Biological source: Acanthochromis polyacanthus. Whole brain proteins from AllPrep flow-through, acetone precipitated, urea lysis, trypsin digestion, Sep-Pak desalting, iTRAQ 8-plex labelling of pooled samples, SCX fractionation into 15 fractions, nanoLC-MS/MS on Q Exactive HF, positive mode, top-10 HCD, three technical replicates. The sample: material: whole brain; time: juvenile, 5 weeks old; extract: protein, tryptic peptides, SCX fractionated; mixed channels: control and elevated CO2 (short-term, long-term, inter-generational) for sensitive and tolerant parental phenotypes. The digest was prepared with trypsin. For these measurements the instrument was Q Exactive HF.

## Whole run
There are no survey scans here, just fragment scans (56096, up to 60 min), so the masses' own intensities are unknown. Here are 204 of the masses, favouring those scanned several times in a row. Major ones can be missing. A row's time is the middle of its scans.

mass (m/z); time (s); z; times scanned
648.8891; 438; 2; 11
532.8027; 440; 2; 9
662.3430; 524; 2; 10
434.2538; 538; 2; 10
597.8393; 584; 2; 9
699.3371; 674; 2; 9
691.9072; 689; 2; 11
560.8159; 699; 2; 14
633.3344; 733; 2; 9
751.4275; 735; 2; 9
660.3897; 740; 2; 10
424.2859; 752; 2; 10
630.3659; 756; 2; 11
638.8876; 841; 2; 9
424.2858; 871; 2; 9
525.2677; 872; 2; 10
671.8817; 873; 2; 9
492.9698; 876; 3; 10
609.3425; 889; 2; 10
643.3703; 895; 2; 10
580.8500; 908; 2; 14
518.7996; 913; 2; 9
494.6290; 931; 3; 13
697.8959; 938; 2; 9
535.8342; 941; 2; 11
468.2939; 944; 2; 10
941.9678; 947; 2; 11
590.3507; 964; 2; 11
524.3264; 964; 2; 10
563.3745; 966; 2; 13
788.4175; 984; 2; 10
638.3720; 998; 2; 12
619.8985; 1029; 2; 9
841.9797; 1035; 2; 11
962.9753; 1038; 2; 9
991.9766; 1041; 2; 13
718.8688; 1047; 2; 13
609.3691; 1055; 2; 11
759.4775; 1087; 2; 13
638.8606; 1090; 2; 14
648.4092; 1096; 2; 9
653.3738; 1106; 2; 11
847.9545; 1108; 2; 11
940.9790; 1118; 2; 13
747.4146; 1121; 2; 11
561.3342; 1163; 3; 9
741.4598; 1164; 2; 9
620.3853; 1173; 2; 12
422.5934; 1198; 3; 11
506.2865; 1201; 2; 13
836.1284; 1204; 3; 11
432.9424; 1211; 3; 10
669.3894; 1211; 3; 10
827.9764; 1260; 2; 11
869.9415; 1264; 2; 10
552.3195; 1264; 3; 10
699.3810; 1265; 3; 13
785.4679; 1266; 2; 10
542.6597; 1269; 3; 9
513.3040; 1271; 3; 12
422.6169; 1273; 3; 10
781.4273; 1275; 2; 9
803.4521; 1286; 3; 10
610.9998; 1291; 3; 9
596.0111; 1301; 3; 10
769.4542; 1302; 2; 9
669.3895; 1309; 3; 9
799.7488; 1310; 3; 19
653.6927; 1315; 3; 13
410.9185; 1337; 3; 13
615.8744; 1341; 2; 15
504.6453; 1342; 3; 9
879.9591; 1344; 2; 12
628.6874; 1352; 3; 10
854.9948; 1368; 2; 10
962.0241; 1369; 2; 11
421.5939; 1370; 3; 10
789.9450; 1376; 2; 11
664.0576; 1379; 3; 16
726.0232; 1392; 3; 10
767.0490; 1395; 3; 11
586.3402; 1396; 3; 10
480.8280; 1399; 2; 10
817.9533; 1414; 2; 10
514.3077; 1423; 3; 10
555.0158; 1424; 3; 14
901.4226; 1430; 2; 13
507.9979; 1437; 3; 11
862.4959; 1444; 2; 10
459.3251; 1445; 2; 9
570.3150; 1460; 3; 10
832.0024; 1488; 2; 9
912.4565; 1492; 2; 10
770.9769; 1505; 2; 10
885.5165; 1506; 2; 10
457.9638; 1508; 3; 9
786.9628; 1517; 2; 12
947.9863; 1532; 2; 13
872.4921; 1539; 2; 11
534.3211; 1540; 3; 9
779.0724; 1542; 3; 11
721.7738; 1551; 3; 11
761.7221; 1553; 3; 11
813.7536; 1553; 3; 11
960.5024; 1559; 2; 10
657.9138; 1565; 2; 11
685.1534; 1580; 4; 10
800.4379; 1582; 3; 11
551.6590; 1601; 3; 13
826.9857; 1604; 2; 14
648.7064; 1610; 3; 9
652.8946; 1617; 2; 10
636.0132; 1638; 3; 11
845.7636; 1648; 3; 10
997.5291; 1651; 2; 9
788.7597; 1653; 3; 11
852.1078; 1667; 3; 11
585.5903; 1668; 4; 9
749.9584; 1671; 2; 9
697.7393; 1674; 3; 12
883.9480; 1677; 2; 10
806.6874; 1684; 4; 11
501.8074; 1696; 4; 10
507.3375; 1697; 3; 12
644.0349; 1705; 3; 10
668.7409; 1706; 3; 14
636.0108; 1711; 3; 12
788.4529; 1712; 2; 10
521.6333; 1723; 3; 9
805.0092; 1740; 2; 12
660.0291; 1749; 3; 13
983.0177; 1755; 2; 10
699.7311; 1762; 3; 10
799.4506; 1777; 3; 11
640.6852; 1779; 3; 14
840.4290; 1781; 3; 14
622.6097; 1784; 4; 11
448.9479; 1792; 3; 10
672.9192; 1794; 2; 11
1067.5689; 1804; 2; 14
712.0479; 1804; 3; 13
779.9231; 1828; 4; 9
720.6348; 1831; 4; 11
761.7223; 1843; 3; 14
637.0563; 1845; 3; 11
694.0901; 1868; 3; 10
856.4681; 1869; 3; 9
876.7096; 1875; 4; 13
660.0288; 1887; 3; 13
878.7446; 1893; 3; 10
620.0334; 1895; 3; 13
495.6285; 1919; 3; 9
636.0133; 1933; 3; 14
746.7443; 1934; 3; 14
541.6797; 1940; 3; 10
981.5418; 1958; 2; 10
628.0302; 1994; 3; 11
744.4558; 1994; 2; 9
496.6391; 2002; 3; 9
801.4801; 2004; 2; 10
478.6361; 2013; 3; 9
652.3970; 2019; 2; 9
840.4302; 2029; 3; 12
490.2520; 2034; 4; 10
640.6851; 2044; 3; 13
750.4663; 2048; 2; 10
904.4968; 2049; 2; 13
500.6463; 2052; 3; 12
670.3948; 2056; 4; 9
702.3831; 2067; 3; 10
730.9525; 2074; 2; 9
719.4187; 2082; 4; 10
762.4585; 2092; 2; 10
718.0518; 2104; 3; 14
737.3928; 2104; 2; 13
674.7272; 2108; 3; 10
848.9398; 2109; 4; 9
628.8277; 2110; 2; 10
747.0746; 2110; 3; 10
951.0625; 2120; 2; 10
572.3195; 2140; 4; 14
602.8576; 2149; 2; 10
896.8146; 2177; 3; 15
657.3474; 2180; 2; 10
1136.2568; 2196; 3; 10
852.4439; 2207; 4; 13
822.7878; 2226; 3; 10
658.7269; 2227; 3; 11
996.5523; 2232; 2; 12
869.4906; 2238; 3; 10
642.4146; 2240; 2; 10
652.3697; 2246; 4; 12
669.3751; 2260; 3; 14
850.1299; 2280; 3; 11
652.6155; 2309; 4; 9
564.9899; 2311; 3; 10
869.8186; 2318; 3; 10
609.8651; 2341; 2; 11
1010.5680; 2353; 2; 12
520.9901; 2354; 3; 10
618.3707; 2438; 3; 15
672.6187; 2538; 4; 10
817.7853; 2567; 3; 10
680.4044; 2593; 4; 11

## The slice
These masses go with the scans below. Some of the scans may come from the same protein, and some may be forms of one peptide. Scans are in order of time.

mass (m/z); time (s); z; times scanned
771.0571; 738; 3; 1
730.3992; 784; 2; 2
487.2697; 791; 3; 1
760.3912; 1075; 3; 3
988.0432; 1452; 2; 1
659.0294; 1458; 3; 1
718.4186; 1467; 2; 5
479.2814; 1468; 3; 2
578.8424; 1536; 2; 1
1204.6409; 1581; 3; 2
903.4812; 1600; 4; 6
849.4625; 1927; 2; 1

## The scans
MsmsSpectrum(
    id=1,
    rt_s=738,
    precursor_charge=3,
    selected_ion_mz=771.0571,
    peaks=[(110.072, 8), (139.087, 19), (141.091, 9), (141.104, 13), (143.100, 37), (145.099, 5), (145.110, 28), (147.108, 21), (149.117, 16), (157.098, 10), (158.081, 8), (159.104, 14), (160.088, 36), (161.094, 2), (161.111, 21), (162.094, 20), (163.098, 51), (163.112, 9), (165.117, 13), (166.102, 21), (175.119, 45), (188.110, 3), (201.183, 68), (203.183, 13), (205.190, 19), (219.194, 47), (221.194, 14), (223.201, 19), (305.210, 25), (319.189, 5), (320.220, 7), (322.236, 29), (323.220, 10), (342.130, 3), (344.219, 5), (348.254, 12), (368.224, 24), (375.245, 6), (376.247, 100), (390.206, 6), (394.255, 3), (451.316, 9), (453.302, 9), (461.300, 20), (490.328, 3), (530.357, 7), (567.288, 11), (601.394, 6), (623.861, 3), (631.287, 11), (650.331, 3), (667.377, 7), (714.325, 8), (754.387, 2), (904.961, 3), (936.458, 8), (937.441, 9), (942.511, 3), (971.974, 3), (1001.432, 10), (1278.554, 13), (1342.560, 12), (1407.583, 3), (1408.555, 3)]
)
Proposed peptides:
1. (itraq8)-APK(itraq8)PEDASEM(ox)PPM(ox)DR, probability 90%
Source protein: FUS RNA binding protein (A0A3Q1G884)
Annotation: 376.25 (b1), 175.12 (y1), 305.21 (tag ion), 348.25 (a1), 567.29 (y5-CH4SO), 631.29 (y5), 1001.43 (y9-CH4SO), 453.30 (b3 2+), 623.86 (b6 2+)

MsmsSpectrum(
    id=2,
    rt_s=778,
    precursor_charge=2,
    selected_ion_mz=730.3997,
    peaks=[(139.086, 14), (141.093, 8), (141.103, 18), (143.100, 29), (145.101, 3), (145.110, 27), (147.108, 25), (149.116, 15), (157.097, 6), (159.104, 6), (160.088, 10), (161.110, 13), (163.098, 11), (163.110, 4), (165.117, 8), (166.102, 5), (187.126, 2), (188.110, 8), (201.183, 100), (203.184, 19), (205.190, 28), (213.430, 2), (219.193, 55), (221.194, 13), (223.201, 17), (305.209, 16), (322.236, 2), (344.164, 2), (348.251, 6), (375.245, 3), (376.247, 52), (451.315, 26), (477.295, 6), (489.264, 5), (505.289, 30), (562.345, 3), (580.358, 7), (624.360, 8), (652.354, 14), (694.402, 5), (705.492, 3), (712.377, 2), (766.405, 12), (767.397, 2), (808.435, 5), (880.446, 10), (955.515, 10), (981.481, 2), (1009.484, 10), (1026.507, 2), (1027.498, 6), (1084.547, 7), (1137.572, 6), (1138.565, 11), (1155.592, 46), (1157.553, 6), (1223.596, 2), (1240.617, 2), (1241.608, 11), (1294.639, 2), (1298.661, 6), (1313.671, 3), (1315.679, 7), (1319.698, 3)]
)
Proposed peptides:
1. (itraq8)-AEFNNEK(itraq8), probability 99%
Source protein: Acylphosphatase (A0A3Q1ECK7)
Annotation: 376.25 (b1), 505.29 (b2), 451.32 (y1), 305.21 (tag ion), 652.35 (b3), 766.41 (b4), 1009.48 (b6), 880.45 (b5), 955.52 (y5), 624.36 (a3), 1084.55 (y6), 580.36 (y2), 477.30 (a2), 348.25 (a1), 808.44 (y4), 694.40 (y3), 562.35 (y2-H2O)

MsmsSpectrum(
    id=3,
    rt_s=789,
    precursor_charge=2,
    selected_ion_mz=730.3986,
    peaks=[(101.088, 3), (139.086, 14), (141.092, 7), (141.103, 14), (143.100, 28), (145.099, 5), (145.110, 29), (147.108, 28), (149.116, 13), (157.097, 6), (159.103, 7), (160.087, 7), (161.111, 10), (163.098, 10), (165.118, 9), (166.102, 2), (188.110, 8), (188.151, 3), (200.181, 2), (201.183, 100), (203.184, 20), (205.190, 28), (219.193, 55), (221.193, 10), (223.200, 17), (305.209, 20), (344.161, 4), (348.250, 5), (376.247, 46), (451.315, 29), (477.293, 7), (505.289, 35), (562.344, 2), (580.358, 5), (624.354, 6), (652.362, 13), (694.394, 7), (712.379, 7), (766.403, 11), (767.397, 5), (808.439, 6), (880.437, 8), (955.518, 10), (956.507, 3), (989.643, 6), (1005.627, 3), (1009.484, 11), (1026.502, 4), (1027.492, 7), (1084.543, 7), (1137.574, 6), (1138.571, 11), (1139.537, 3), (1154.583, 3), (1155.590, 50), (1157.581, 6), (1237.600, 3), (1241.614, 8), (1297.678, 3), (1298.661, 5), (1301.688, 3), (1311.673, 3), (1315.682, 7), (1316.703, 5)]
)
The same precursor as scan 2 and at about the same time. Recurring here: that scan's b5, b6, y1, y2, y3, y4, y5 and y6.
Proposed peptides:
1. (itraq8)-AEFNNEK(itraq8), probability 90%
Source protein: Acylphosphatase (A0A3Q1ECK7)
Annotation: 376.25 (b1), 505.29 (b2), 451.32 (y1), 305.21 (tag ion), 652.36 (b3), 766.40 (b4), 1009.48 (b6), 955.52 (y5), 880.44 (b5), 1084.54 (y6), 477.29 (a2), 694.39 (y3), 624.35 (a3), 808.44 (y4), 580.36 (y2), 348.25 (a1), 562.34 (y2-H2O)

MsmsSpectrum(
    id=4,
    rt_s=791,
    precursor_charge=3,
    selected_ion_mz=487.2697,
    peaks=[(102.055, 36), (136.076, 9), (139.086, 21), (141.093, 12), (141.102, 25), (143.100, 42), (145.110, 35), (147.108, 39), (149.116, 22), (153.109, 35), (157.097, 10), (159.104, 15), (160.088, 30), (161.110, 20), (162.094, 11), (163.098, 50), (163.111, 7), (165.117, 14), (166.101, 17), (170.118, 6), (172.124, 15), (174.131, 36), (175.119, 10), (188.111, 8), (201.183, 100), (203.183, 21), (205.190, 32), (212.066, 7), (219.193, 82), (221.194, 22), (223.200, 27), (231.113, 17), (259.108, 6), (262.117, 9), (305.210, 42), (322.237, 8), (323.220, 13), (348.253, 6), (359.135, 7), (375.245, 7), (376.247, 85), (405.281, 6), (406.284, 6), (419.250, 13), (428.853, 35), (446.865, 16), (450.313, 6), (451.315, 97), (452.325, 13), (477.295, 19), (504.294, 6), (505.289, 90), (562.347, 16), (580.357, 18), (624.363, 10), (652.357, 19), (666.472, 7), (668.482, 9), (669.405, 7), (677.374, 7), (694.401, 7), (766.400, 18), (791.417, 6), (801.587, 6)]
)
The same neutral mass as scan 2, at another charge and at about the same time. Shared peaks include scan 2's b1, b2, b3, b4, y1, y2 and y3.
Proposed peptides:
1. (itraq8)-AEFNNEK(itraq8), probability 99%
Source protein: Acylphosphatase (A0A3Q1ECK7)
Annotation: 451.32 (y1), 505.29 (b2), 376.25 (b1), 305.21 (tag ion), 102.06 (immonium E), 477.30 (a2), 652.36 (b3), 580.36 (y2), 766.40 (b4), 562.35 (y2-H2O), 624.36 (a3), 694.40 (y3), 677.37 (y3-NH3), 791.42 (y4-NH3), 348.25 (a1)

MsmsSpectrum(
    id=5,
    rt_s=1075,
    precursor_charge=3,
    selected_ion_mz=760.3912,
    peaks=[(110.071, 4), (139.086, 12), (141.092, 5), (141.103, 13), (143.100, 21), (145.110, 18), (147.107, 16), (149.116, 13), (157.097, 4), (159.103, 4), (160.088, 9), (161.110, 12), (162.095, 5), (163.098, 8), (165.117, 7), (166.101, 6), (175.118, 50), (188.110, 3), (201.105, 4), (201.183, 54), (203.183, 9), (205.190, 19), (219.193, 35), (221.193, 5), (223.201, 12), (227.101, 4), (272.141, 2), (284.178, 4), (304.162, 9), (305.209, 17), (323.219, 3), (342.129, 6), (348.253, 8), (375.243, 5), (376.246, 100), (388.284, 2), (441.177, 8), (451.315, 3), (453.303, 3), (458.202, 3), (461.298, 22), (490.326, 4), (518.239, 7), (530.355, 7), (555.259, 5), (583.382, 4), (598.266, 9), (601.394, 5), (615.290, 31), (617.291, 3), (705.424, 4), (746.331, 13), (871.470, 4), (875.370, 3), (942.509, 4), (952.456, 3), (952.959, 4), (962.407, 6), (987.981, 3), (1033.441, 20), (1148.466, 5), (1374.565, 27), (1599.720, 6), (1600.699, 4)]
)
Against scan 1, this peptide measures about 32.00 Da lighter. Shared peaks include that scan's b1, b3 2+ and y1.
Proposed peptides:
1. (itraq8)-APK(itraq8)PEDASEMPPMDR, probability 99%
Source protein: FUS RNA binding protein (A0A3Q1G884)
Annotation: 376.25 (b1), 175.12 (y1), 615.29 (y5), 1374.57 (y12), 1033.44 (y9), 746.33 (y6), 598.27 (y5-NH3), 441.18 (int PPMD), 348.25 (a1), 518.24 (y4), 962.41 (y8), 342.13 (int PED), 1148.47 (y10), 952.96 (y14 2+ iso1), 875.37 (y7), 952.46 (y14 2+), 453.30 (b3 2+)

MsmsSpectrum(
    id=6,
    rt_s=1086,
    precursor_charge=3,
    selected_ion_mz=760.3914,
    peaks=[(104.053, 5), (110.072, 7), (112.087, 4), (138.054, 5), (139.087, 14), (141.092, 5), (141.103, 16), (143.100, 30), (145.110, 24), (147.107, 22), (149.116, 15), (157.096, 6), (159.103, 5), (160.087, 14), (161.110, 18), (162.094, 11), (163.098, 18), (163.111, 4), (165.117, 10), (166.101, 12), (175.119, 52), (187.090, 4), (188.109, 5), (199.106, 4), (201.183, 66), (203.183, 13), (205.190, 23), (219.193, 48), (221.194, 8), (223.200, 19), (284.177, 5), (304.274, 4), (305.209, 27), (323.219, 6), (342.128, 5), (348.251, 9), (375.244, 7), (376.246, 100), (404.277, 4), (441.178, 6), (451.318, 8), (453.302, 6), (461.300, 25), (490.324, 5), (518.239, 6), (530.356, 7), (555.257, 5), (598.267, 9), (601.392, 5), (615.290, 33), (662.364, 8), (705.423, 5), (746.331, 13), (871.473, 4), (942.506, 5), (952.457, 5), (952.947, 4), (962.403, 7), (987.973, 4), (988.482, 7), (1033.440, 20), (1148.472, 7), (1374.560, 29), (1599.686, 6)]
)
Same precursor as scan 5 and at about the same time. Shared peaks include scan 5's y4, y5, y6, y8, y9, y10, y12 and y14 2+.
Proposed peptides:
1. (itraq8)-APK(itraq8)PEDASEMPPMDR, probability 99%
Source protein: FUS RNA binding protein (A0A3Q1G884)
Annotation: 376.25 (b1), 175.12 (y1), 615.29 (y5), 1374.56 (y12), 305.21 (tag ion), 1033.44 (y9), 746.33 (y6), 598.27 (y5-NH3), 348.25 (a1), 962.40 (y8), 1148.47 (y10), 441.18 (int PPMD), 518.24 (y4), 453.30 (b3 2+), 952.46 (y14 2+), 342.13 (int PED), 104.05 (immonium M), 112.09 (immonium R-NH3)

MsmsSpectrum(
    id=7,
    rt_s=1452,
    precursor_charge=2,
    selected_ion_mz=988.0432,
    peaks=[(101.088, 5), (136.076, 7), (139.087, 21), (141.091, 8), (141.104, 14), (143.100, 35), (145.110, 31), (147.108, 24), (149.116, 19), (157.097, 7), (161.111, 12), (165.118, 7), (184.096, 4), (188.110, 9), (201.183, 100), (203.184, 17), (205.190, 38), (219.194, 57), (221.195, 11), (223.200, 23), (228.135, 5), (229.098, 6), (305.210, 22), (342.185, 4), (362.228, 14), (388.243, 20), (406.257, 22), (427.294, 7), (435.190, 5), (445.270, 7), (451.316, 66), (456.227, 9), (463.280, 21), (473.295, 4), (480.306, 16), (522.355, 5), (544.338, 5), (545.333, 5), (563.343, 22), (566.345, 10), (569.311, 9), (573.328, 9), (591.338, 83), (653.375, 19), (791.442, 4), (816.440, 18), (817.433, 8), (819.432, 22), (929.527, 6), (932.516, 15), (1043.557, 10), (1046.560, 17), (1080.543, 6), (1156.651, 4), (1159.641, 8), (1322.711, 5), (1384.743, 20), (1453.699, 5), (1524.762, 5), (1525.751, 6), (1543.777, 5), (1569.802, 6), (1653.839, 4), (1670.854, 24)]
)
Proposed peptides:
1. (itraq8)-TGQPMINIYSDK(itraq8), probability 99%
Source protein: a variant or close relative of FUS RNA binding protein (A0A3Q1G884)
Annotation: 591.34 (b3), 451.32 (y1), 406.26 (b1), 563.34 (a3), 819.43 (b5), 305.21 (tag ion), 463.28 (b2), 1384.74 (y9), 653.38 (y3), 816.44 (y4), 1046.56 (b7), 932.52 (b6), 1043.56 (y6), 566.35 (y2), 456.23 (int PMIN), 569.31 (int PMINI), 573.33 (b3-H2O), 1159.64 (b8), 445.27 (b2-H2O), 136.08 (immonium Y), 929.53 (y5), 1569.80 (y11), 1524.76 (b11), 1322.71 (b9), 342.19 (int PMI), 1156.65 (y7), 791.44 (a5)

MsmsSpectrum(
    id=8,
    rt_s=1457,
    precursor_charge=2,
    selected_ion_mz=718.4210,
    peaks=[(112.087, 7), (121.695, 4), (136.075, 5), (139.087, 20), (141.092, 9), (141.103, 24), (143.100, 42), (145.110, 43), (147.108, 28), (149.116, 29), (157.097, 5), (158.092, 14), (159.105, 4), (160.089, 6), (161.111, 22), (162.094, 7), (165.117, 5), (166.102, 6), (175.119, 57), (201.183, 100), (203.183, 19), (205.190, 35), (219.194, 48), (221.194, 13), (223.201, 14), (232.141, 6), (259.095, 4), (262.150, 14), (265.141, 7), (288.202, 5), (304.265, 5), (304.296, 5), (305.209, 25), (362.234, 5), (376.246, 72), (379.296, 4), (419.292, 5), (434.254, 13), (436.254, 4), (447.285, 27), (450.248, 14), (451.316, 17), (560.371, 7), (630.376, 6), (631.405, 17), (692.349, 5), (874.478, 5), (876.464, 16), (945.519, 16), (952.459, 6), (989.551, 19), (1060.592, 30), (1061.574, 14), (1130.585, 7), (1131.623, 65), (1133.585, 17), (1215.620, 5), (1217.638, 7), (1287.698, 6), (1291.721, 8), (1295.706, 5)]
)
Proposed peptides:
1. (itraq8)-AALAIQNQFR, probability 99%
Source protein: Si:dkey-46i9.1 (A0A3Q1GJR3)
Annotation: 376.25 (b1), 175.12 (y1), 1060.59 (y9), 447.29 (b2), 989.55 (y8), 631.41 (b4), 876.46 (y7), 158.09 (y1-NH3), 450.25 (y3), 560.37 (b3), 112.09 (immonium R-NH3), 419.29 (a2), 692.35 (y5)

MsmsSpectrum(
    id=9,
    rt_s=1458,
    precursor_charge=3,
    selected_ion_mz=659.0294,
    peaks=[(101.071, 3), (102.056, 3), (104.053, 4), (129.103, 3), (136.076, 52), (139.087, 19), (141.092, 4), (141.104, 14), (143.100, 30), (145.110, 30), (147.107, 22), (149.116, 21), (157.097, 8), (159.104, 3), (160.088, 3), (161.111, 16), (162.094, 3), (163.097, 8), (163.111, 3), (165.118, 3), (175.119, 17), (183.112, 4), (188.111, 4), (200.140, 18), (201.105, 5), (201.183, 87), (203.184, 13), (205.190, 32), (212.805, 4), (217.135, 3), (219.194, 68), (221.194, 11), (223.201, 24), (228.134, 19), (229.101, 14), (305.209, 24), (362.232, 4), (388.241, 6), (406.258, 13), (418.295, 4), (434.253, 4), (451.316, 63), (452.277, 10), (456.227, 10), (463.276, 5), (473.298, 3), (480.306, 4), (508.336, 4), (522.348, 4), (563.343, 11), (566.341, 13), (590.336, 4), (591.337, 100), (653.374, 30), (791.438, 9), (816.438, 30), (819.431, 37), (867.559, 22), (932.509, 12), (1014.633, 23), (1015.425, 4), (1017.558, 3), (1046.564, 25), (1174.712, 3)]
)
The same neutral mass as scan 7, at another charge and at about the same time. The peaks in common include scan 7's b3, b5, b6, b7, y1, y2, y3 and y4.
Proposed peptides:
1. (itraq8)-TGQPMINIYSDK(itraq8), probability 99%
Source protein: a variant or close relative of FUS RNA binding protein (A0A3Q1G884)
Annotation: 591.34 (b3), 451.32 (y1), 136.08 (immonium Y), 819.43 (b5), 816.44 (y4), 653.37 (y3), 1046.56 (b7), 305.21 (tag ion), 566.34 (y2), 406.26 (b1), 932.51 (b6), 563.34 (a3), 456.23 (int PMIN), 791.44 (a5), 463.28 (b2), 104.05 (immonium M), 101.07 (immonium Q)

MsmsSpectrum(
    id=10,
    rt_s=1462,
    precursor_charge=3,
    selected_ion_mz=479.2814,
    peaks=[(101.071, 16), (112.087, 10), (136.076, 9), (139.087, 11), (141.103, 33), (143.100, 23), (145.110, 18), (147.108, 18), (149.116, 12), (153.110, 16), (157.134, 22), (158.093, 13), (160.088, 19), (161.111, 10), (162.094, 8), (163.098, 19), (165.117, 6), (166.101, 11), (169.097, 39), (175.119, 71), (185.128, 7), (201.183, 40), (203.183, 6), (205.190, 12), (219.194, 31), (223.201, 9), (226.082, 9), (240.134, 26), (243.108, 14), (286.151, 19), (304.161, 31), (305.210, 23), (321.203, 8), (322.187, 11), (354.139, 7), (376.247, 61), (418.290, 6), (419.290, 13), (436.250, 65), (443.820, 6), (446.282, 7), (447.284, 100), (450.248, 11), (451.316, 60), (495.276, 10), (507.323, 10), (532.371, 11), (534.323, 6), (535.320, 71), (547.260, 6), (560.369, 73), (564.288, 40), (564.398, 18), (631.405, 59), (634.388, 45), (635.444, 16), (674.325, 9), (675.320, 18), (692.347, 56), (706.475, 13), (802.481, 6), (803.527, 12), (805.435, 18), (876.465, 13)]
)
Same neutral mass as scan 8, at another charge and at about the same time. Shared peaks include scan 8's b1, b2, b3, b4, y1, y3, y5 and y7.
Proposed peptides:
1. (itraq8)-AALAIQNQFR, probability 99%
Source protein: Si:dkey-46i9.1 (A0A3Q1GJR3)
Annotation: 447.28 (b2), 560.37 (b3), 175.12 (y1), 376.25 (b1), 631.41 (b4), 692.35 (y5), 564.29 (y4), 305.21 (tag ion), 675.32 (y5-NH3), 805.44 (y6), 101.07 (immonium Q), 419.29 (a2), 876.47 (y7), 158.09 (y1-NH3), 532.37 (a3), 450.25 (y3), 322.19 (y2), 112.09 (immonium R-NH3), 495.28 (y8 2+), 547.26 (y4-NH3)
Looks chimeric with: (itraq8)-MVVPAALK(itraq8), charge 3, m/z 479.64; its peaks: 451.32 (y1), 535.32 (b2), 564.40 (y2), 634.39 (b3), 706.48 (y4), 802.48 (b5), 803.53 (y5)

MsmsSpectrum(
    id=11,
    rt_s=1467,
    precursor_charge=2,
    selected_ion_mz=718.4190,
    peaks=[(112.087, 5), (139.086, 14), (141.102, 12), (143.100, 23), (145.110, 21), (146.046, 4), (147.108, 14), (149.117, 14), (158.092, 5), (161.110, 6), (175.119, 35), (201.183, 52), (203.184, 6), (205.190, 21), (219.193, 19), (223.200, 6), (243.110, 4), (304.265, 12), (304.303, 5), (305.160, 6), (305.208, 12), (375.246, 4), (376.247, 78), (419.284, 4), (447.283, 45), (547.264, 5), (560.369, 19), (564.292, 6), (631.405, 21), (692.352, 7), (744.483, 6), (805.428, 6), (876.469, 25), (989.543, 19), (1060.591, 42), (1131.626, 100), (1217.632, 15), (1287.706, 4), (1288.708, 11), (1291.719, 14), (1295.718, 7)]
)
The same neutral mass as scan 10, in a different charge state and at about the same time. Shared peaks include that scan's b2, b3, b4, y1, y4, y5, y6 and y7.
Proposed peptides:
1. (itraq8)-AALAIQNQFR, probability 99%
Source protein: Si:dkey-46i9.1 (A0A3Q1GJR3)
Annotation: 376.25 (b1), 447.28 (b2), 1060.59 (y9), 175.12 (y1), 876.47 (y7), 631.41 (b4), 989.54 (y8), 560.37 (b3), 692.35 (y5), 744.48 (b5), 805.43 (y6), 305.16 (y2-NH3), 564.29 (y4), 158.09 (y1-NH3), 112.09 (immonium R-NH3), 547.26 (y4-NH3), 243.11 (int QN), 419.28 (a2)

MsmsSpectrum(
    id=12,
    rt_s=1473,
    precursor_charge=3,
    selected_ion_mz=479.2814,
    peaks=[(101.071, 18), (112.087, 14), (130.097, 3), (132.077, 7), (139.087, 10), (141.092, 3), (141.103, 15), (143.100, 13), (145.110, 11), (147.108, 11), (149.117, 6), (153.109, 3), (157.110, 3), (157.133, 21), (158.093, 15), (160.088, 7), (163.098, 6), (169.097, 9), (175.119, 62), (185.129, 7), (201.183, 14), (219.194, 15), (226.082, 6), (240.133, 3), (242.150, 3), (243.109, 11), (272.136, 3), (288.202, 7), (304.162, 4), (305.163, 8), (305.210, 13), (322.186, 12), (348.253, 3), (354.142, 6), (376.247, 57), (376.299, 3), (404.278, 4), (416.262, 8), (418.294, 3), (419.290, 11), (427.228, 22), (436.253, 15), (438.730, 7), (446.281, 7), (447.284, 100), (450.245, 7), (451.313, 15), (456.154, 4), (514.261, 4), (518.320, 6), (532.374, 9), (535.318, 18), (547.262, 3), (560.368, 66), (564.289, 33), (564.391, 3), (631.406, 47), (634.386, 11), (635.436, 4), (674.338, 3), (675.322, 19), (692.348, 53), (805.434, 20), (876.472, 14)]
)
Same precursor as scan 10 and at about the same time. Shared peaks include that scan's b4, y1, y2, y3, y4, y5, y6 and y7.
Proposed peptides:
1. (itraq8)-AALAIQNQFR, probability 99%
Source protein: Si:dkey-46i9.1 (A0A3Q1GJR3)
Annotation: 447.28 (b2), 560.37 (b3), 175.12 (y1), 376.25 (b1), 692.35 (y5), 631.41 (b4), 564.29 (y4), 427.23 (int AIQN), 157.13 (int AL-CO), 805.43 (y6), 675.32 (y5-NH3), 101.07 (immonium Q), 158.09 (y1-NH3), 876.47 (y7), 112.09 (immonium R-NH3), 305.21 (tag ion), 322.19 (y2), 419.29 (a2), 243.11 (int QN), 532.37 (a3), 305.16 (y2-NH3), 185.13 (int AL), 450.25 (y3), 438.73 (y7 2+), 348.25 (a1), 547.26 (y4-NH3), 242.15 (int IQ)

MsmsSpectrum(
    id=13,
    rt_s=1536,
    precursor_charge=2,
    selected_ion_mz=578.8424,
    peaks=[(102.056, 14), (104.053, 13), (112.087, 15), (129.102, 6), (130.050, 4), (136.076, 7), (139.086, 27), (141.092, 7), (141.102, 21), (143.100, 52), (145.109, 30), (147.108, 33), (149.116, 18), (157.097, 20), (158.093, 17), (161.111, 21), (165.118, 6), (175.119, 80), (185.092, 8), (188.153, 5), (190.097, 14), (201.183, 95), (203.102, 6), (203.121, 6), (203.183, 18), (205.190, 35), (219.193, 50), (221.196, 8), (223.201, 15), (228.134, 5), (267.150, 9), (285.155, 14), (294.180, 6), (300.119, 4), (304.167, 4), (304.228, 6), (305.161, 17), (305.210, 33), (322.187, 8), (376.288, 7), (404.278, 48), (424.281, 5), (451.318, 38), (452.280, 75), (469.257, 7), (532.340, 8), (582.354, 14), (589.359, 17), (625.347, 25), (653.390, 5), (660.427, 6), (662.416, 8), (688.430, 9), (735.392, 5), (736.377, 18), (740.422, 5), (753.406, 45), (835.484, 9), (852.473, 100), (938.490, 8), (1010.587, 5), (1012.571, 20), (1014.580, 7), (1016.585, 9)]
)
Proposed peptides:
1. (itraq8)-VQGVFFR, probability 99%
Source protein: Acylphosphatase (A0A3Q1ECK7)
Annotation: 175.12 (y1), 404.28 (b1), 753.41 (y6), 625.35 (y5), 736.38 (y6-NH3), 158.09 (y1-NH3), 305.16 (y2-NH3), 589.36 (b3), 112.09 (immonium R-NH3), 285.16 (int QGV), 688.43 (b4), 322.19 (y2), 532.34 (b2), 469.26 (y3), 376.29 (a1), 304.17 (int GVF)

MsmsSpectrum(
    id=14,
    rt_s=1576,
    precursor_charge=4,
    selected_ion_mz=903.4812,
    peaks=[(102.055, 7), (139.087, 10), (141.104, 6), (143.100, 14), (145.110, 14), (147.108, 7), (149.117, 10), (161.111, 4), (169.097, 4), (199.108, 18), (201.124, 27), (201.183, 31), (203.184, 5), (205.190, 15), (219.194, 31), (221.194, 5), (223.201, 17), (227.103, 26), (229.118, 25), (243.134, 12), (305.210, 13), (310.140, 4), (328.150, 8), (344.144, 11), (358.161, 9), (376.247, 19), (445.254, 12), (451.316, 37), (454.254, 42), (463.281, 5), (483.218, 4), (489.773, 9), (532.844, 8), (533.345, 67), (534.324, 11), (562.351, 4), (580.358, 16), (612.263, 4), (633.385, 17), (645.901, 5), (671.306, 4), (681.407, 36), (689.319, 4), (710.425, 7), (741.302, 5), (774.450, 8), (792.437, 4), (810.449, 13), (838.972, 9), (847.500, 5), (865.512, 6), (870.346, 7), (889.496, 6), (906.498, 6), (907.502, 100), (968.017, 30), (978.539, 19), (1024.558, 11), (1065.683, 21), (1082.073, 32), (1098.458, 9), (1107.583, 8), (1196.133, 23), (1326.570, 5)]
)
Proposed peptides:
1. (itraq8)-ASAVK(itraq8)PQEQEEEIDIDLEAPETEK(itraq8), probability 99%
Source protein: Si:dkey-46i9.1 (A0A3Q1GJR3)
Annotation: 907.50 (y5), 533.35 (b5 2+), 454.25 (y5 2+), 451.32 (y1), 681.41 (y3), 1082.07 (b14 2+), 968.02 (b12 2+), 201.12 (int ID-CO), 227.10 (int PE), 229.12 (int ID), 1196.13 (b16 2+), 1065.68 (b5), 376.25 (b1), 978.54 (y6), 199.11 (int PE-CO), 633.39 (b4), 580.36 (y2), 305.21 (tag ion), 810.45 (y4), 243.13 (int EI), 445.25 (y5-H2O 2+), 344.14 (int DID), 1024.56 (b13 2+), 534.32 (b3), 358.16 (int EID), 489.77 (y6 2+), 838.97 (b10 2+), 774.45 (b9 2+), 328.15 (int PET), 1107.58 (y7), 102.06 (immonium E), 710.43 (b8 2+), 141.10 (int AP-CO), 889.50 (y5-H2O), 463.28 (b2), 741.30 (int PQEQEE), 645.90 (b7 2+), 310.14 (int PET-H2O), 483.22 (int PQEQ), 612.26 (int PQEQE), 169.10 (int AP), 792.44 (y4-H2O), 562.35 (y2-H2O)

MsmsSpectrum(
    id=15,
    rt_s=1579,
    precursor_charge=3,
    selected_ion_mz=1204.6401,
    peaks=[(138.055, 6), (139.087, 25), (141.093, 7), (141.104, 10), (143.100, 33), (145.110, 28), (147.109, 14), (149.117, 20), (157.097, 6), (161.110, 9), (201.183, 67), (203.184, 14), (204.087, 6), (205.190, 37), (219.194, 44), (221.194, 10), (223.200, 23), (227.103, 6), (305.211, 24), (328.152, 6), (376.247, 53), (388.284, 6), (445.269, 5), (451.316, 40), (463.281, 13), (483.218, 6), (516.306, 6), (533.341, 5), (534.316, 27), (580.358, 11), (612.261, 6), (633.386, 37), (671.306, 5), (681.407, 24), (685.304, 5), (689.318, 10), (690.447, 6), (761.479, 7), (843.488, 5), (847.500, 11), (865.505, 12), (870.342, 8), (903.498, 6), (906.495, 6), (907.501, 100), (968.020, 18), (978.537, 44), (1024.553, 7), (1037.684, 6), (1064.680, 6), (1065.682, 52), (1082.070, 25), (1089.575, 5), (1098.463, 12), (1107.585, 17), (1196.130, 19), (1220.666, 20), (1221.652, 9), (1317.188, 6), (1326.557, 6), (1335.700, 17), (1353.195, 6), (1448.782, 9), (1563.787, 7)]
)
Proposed peptides:
1. (itraq8)-ASAVK(itraq8)PQEQEEEIDIDLEAPETEK(itraq8) picked at isotope +1, probability 99%
Source protein: Si:dkey-46i9.1 (A0A3Q1GJR3)
Annotation: 907.50 (y5), 376.25 (b1), 1065.68 (b5), 978.54 (y6), 451.32 (y1), 633.39 (b4), 534.32 (b3), 1082.07 (b14 2+), 681.41 (y3), 305.21 (tag ion), 1220.67 (y8), 1196.13 (b16 2+), 968.02 (b12 2+), 1107.59 (y7), 1335.70 (y9), 463.28 (b2), 580.36 (y2), 1448.78 (y10), 1024.55 (b13 2+), 1563.79 (y11), 1317.19 (b18 2+), 483.22 (int PQEQ), 227.10 (int PE), 612.26 (int PQEQE), 903.50 (b11 2+), 328.15 (int PET), 516.31 (b3-H2O), 1037.68 (a5), 690.45 (int SAVK(itraq8)), 1089.58 (y7-H2O), 445.27 (b2-H2O), 533.34 (b5 2+)

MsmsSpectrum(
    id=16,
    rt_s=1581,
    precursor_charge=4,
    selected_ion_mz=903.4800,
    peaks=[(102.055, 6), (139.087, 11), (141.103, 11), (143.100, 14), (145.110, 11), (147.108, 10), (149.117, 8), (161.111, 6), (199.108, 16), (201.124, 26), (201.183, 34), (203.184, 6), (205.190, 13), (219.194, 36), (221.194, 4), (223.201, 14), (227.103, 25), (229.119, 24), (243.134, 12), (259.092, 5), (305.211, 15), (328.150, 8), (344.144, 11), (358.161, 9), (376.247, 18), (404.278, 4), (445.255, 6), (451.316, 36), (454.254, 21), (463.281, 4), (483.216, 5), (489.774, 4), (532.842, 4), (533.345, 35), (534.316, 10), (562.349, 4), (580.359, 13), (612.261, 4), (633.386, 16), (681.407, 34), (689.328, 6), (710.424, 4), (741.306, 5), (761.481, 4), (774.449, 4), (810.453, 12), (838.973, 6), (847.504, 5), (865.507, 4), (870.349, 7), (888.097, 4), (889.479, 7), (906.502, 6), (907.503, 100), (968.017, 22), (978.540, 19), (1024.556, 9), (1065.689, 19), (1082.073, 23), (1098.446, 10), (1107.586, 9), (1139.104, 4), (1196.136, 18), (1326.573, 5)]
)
Same precursor as scan 14 and at about the same time. Recurring here: scan 14's y2, y3, y4, y5, y5 2+, y6, y6 2+ and y7.
Proposed peptides:
1. (itraq8)-ASAVK(itraq8)PQEQEEEIDIDLEAPETEK(itraq8), probability 99%
Source protein: Si:dkey-46i9.1 (A0A3Q1GJR3)
Annotation: 907.50 (y5), 451.32 (y1), 533.35 (b5 2+), 681.41 (y3), 201.12 (int ID-CO), 227.10 (int PE), 229.12 (int ID), 1082.07 (b14 2+), 968.02 (b12 2+), 454.25 (y5 2+), 978.54 (y6), 1065.69 (b5), 376.25 (b1), 1196.14 (b16 2+), 633.39 (b4), 199.11 (int PE-CO), 305.21 (tag ion), 580.36 (y2), 243.13 (int EI), 810.45 (y4), 344.14 (int DID), 534.32 (b3), 1107.59 (y7), 1024.56 (b13 2+), 358.16 (int EID), 328.15 (int PET), 838.97 (b10 2+), 102.06 (immonium E), 445.26 (y5-H2O 2+), 483.22 (int PQEQ), 259.09 (int EE), 741.31 (int PQEQEE), 710.42 (b8 2+), 774.45 (b9 2+), 463.28 (b2), 489.77 (y6 2+), 562.35 (y2-H2O), 612.26 (int PQEQE)

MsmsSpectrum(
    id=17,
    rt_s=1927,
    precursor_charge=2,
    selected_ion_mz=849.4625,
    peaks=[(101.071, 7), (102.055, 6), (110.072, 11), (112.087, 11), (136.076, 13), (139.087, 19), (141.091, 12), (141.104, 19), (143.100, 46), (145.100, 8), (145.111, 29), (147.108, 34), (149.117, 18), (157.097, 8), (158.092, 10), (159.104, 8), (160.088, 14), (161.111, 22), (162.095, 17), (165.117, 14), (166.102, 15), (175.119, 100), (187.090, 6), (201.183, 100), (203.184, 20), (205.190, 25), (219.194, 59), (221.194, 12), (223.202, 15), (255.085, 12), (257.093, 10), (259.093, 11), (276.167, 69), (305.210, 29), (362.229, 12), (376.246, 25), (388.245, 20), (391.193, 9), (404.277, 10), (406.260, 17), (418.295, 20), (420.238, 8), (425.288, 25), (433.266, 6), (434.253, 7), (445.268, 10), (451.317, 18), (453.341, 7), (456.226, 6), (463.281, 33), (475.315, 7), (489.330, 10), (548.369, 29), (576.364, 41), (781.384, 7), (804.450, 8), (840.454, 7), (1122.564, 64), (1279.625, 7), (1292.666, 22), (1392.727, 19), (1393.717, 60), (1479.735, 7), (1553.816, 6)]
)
Proposed peptides:
1. (itraq8)-TGLPMINLYTDR, probability 99%
Source protein: FUS RNA binding protein (A0A3Q1G884)
Annotation: 175.12 (y1), 1122.56 (y9), 576.36 (b3), 463.28 (b2), 305.21 (tag ion), 548.37 (a3), 1292.67 (y11), 406.26 (b1), 136.08 (immonium Y), 112.09 (immonium R-NH3), 445.27 (b2-H2O), 158.09 (y1-NH3), 391.19 (y3), 804.45 (b5), 840.45 (prec-H2O 2+), 781.38 (y6), 456.23 (int PMIN)

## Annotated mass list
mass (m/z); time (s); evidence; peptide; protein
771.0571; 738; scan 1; (itraq8)-APK(itraq8)PEDASEM(ox)PPM(ox)DR; FUS RNA binding protein (A0A3Q1G884)
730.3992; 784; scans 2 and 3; (itraq8)-AEFNNEK(itraq8); Acylphosphatase (A0A3Q1ECK7)
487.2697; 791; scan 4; (itraq8)-AEFNNEK(itraq8); Acylphosphatase (A0A3Q1ECK7)
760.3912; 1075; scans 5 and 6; (itraq8)-APK(itraq8)PEDASEMPPMDR; FUS RNA binding protein (A0A3Q1G884)
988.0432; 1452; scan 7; (itraq8)-TGQPMINIYSDK(itraq8); a variant or close relative of FUS RNA binding protein (A0A3Q1G884)
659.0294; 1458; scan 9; (itraq8)-TGQPMINIYSDK(itraq8); a variant or close relative of FUS RNA binding protein (A0A3Q1G884)
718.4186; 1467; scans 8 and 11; (itraq8)-AALAIQNQFR; Si:dkey-46i9.1 (A0A3Q1GJR3)
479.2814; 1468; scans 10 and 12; (itraq8)-AALAIQNQFR; Si:dkey-46i9.1 (A0A3Q1GJR3)
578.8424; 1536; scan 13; (itraq8)-VQGVFFR; Acylphosphatase (A0A3Q1ECK7)
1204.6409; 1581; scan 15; (itraq8)-ASAVK(itraq8)PQEQEEEIDIDLEAPETEK(itraq8) picked at isotope +1; Si:dkey-46i9.1 (A0A3Q1GJR3)
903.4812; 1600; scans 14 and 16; (itraq8)-ASAVK(itraq8)PQEQEEEIDIDLEAPETEK(itraq8); Si:dkey-46i9.1 (A0A3Q1GJR3)
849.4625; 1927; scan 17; (itraq8)-TGLPMINLYTDR; FUS RNA binding protein (A0A3Q1G884)

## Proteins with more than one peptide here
- Scans 1, 5, 6, 7, 9 and 17: 3 peptides of FUS RNA binding protein (A0A3Q1G884) or of its close relatives.
- Scans 2, 3, 4 and 13: 2 peptides of Acylphosphatase (A0A3Q1ECK7). These scans cover residues 72-78 and 133-139 of its 153 residues.
- Scans 8, 10, 11, 12, 14, 15 and 16: 2 peptides of Si:dkey-46i9.1 (A0A3Q1GJR3). These scans cover residues 39-72 of its 79 residues.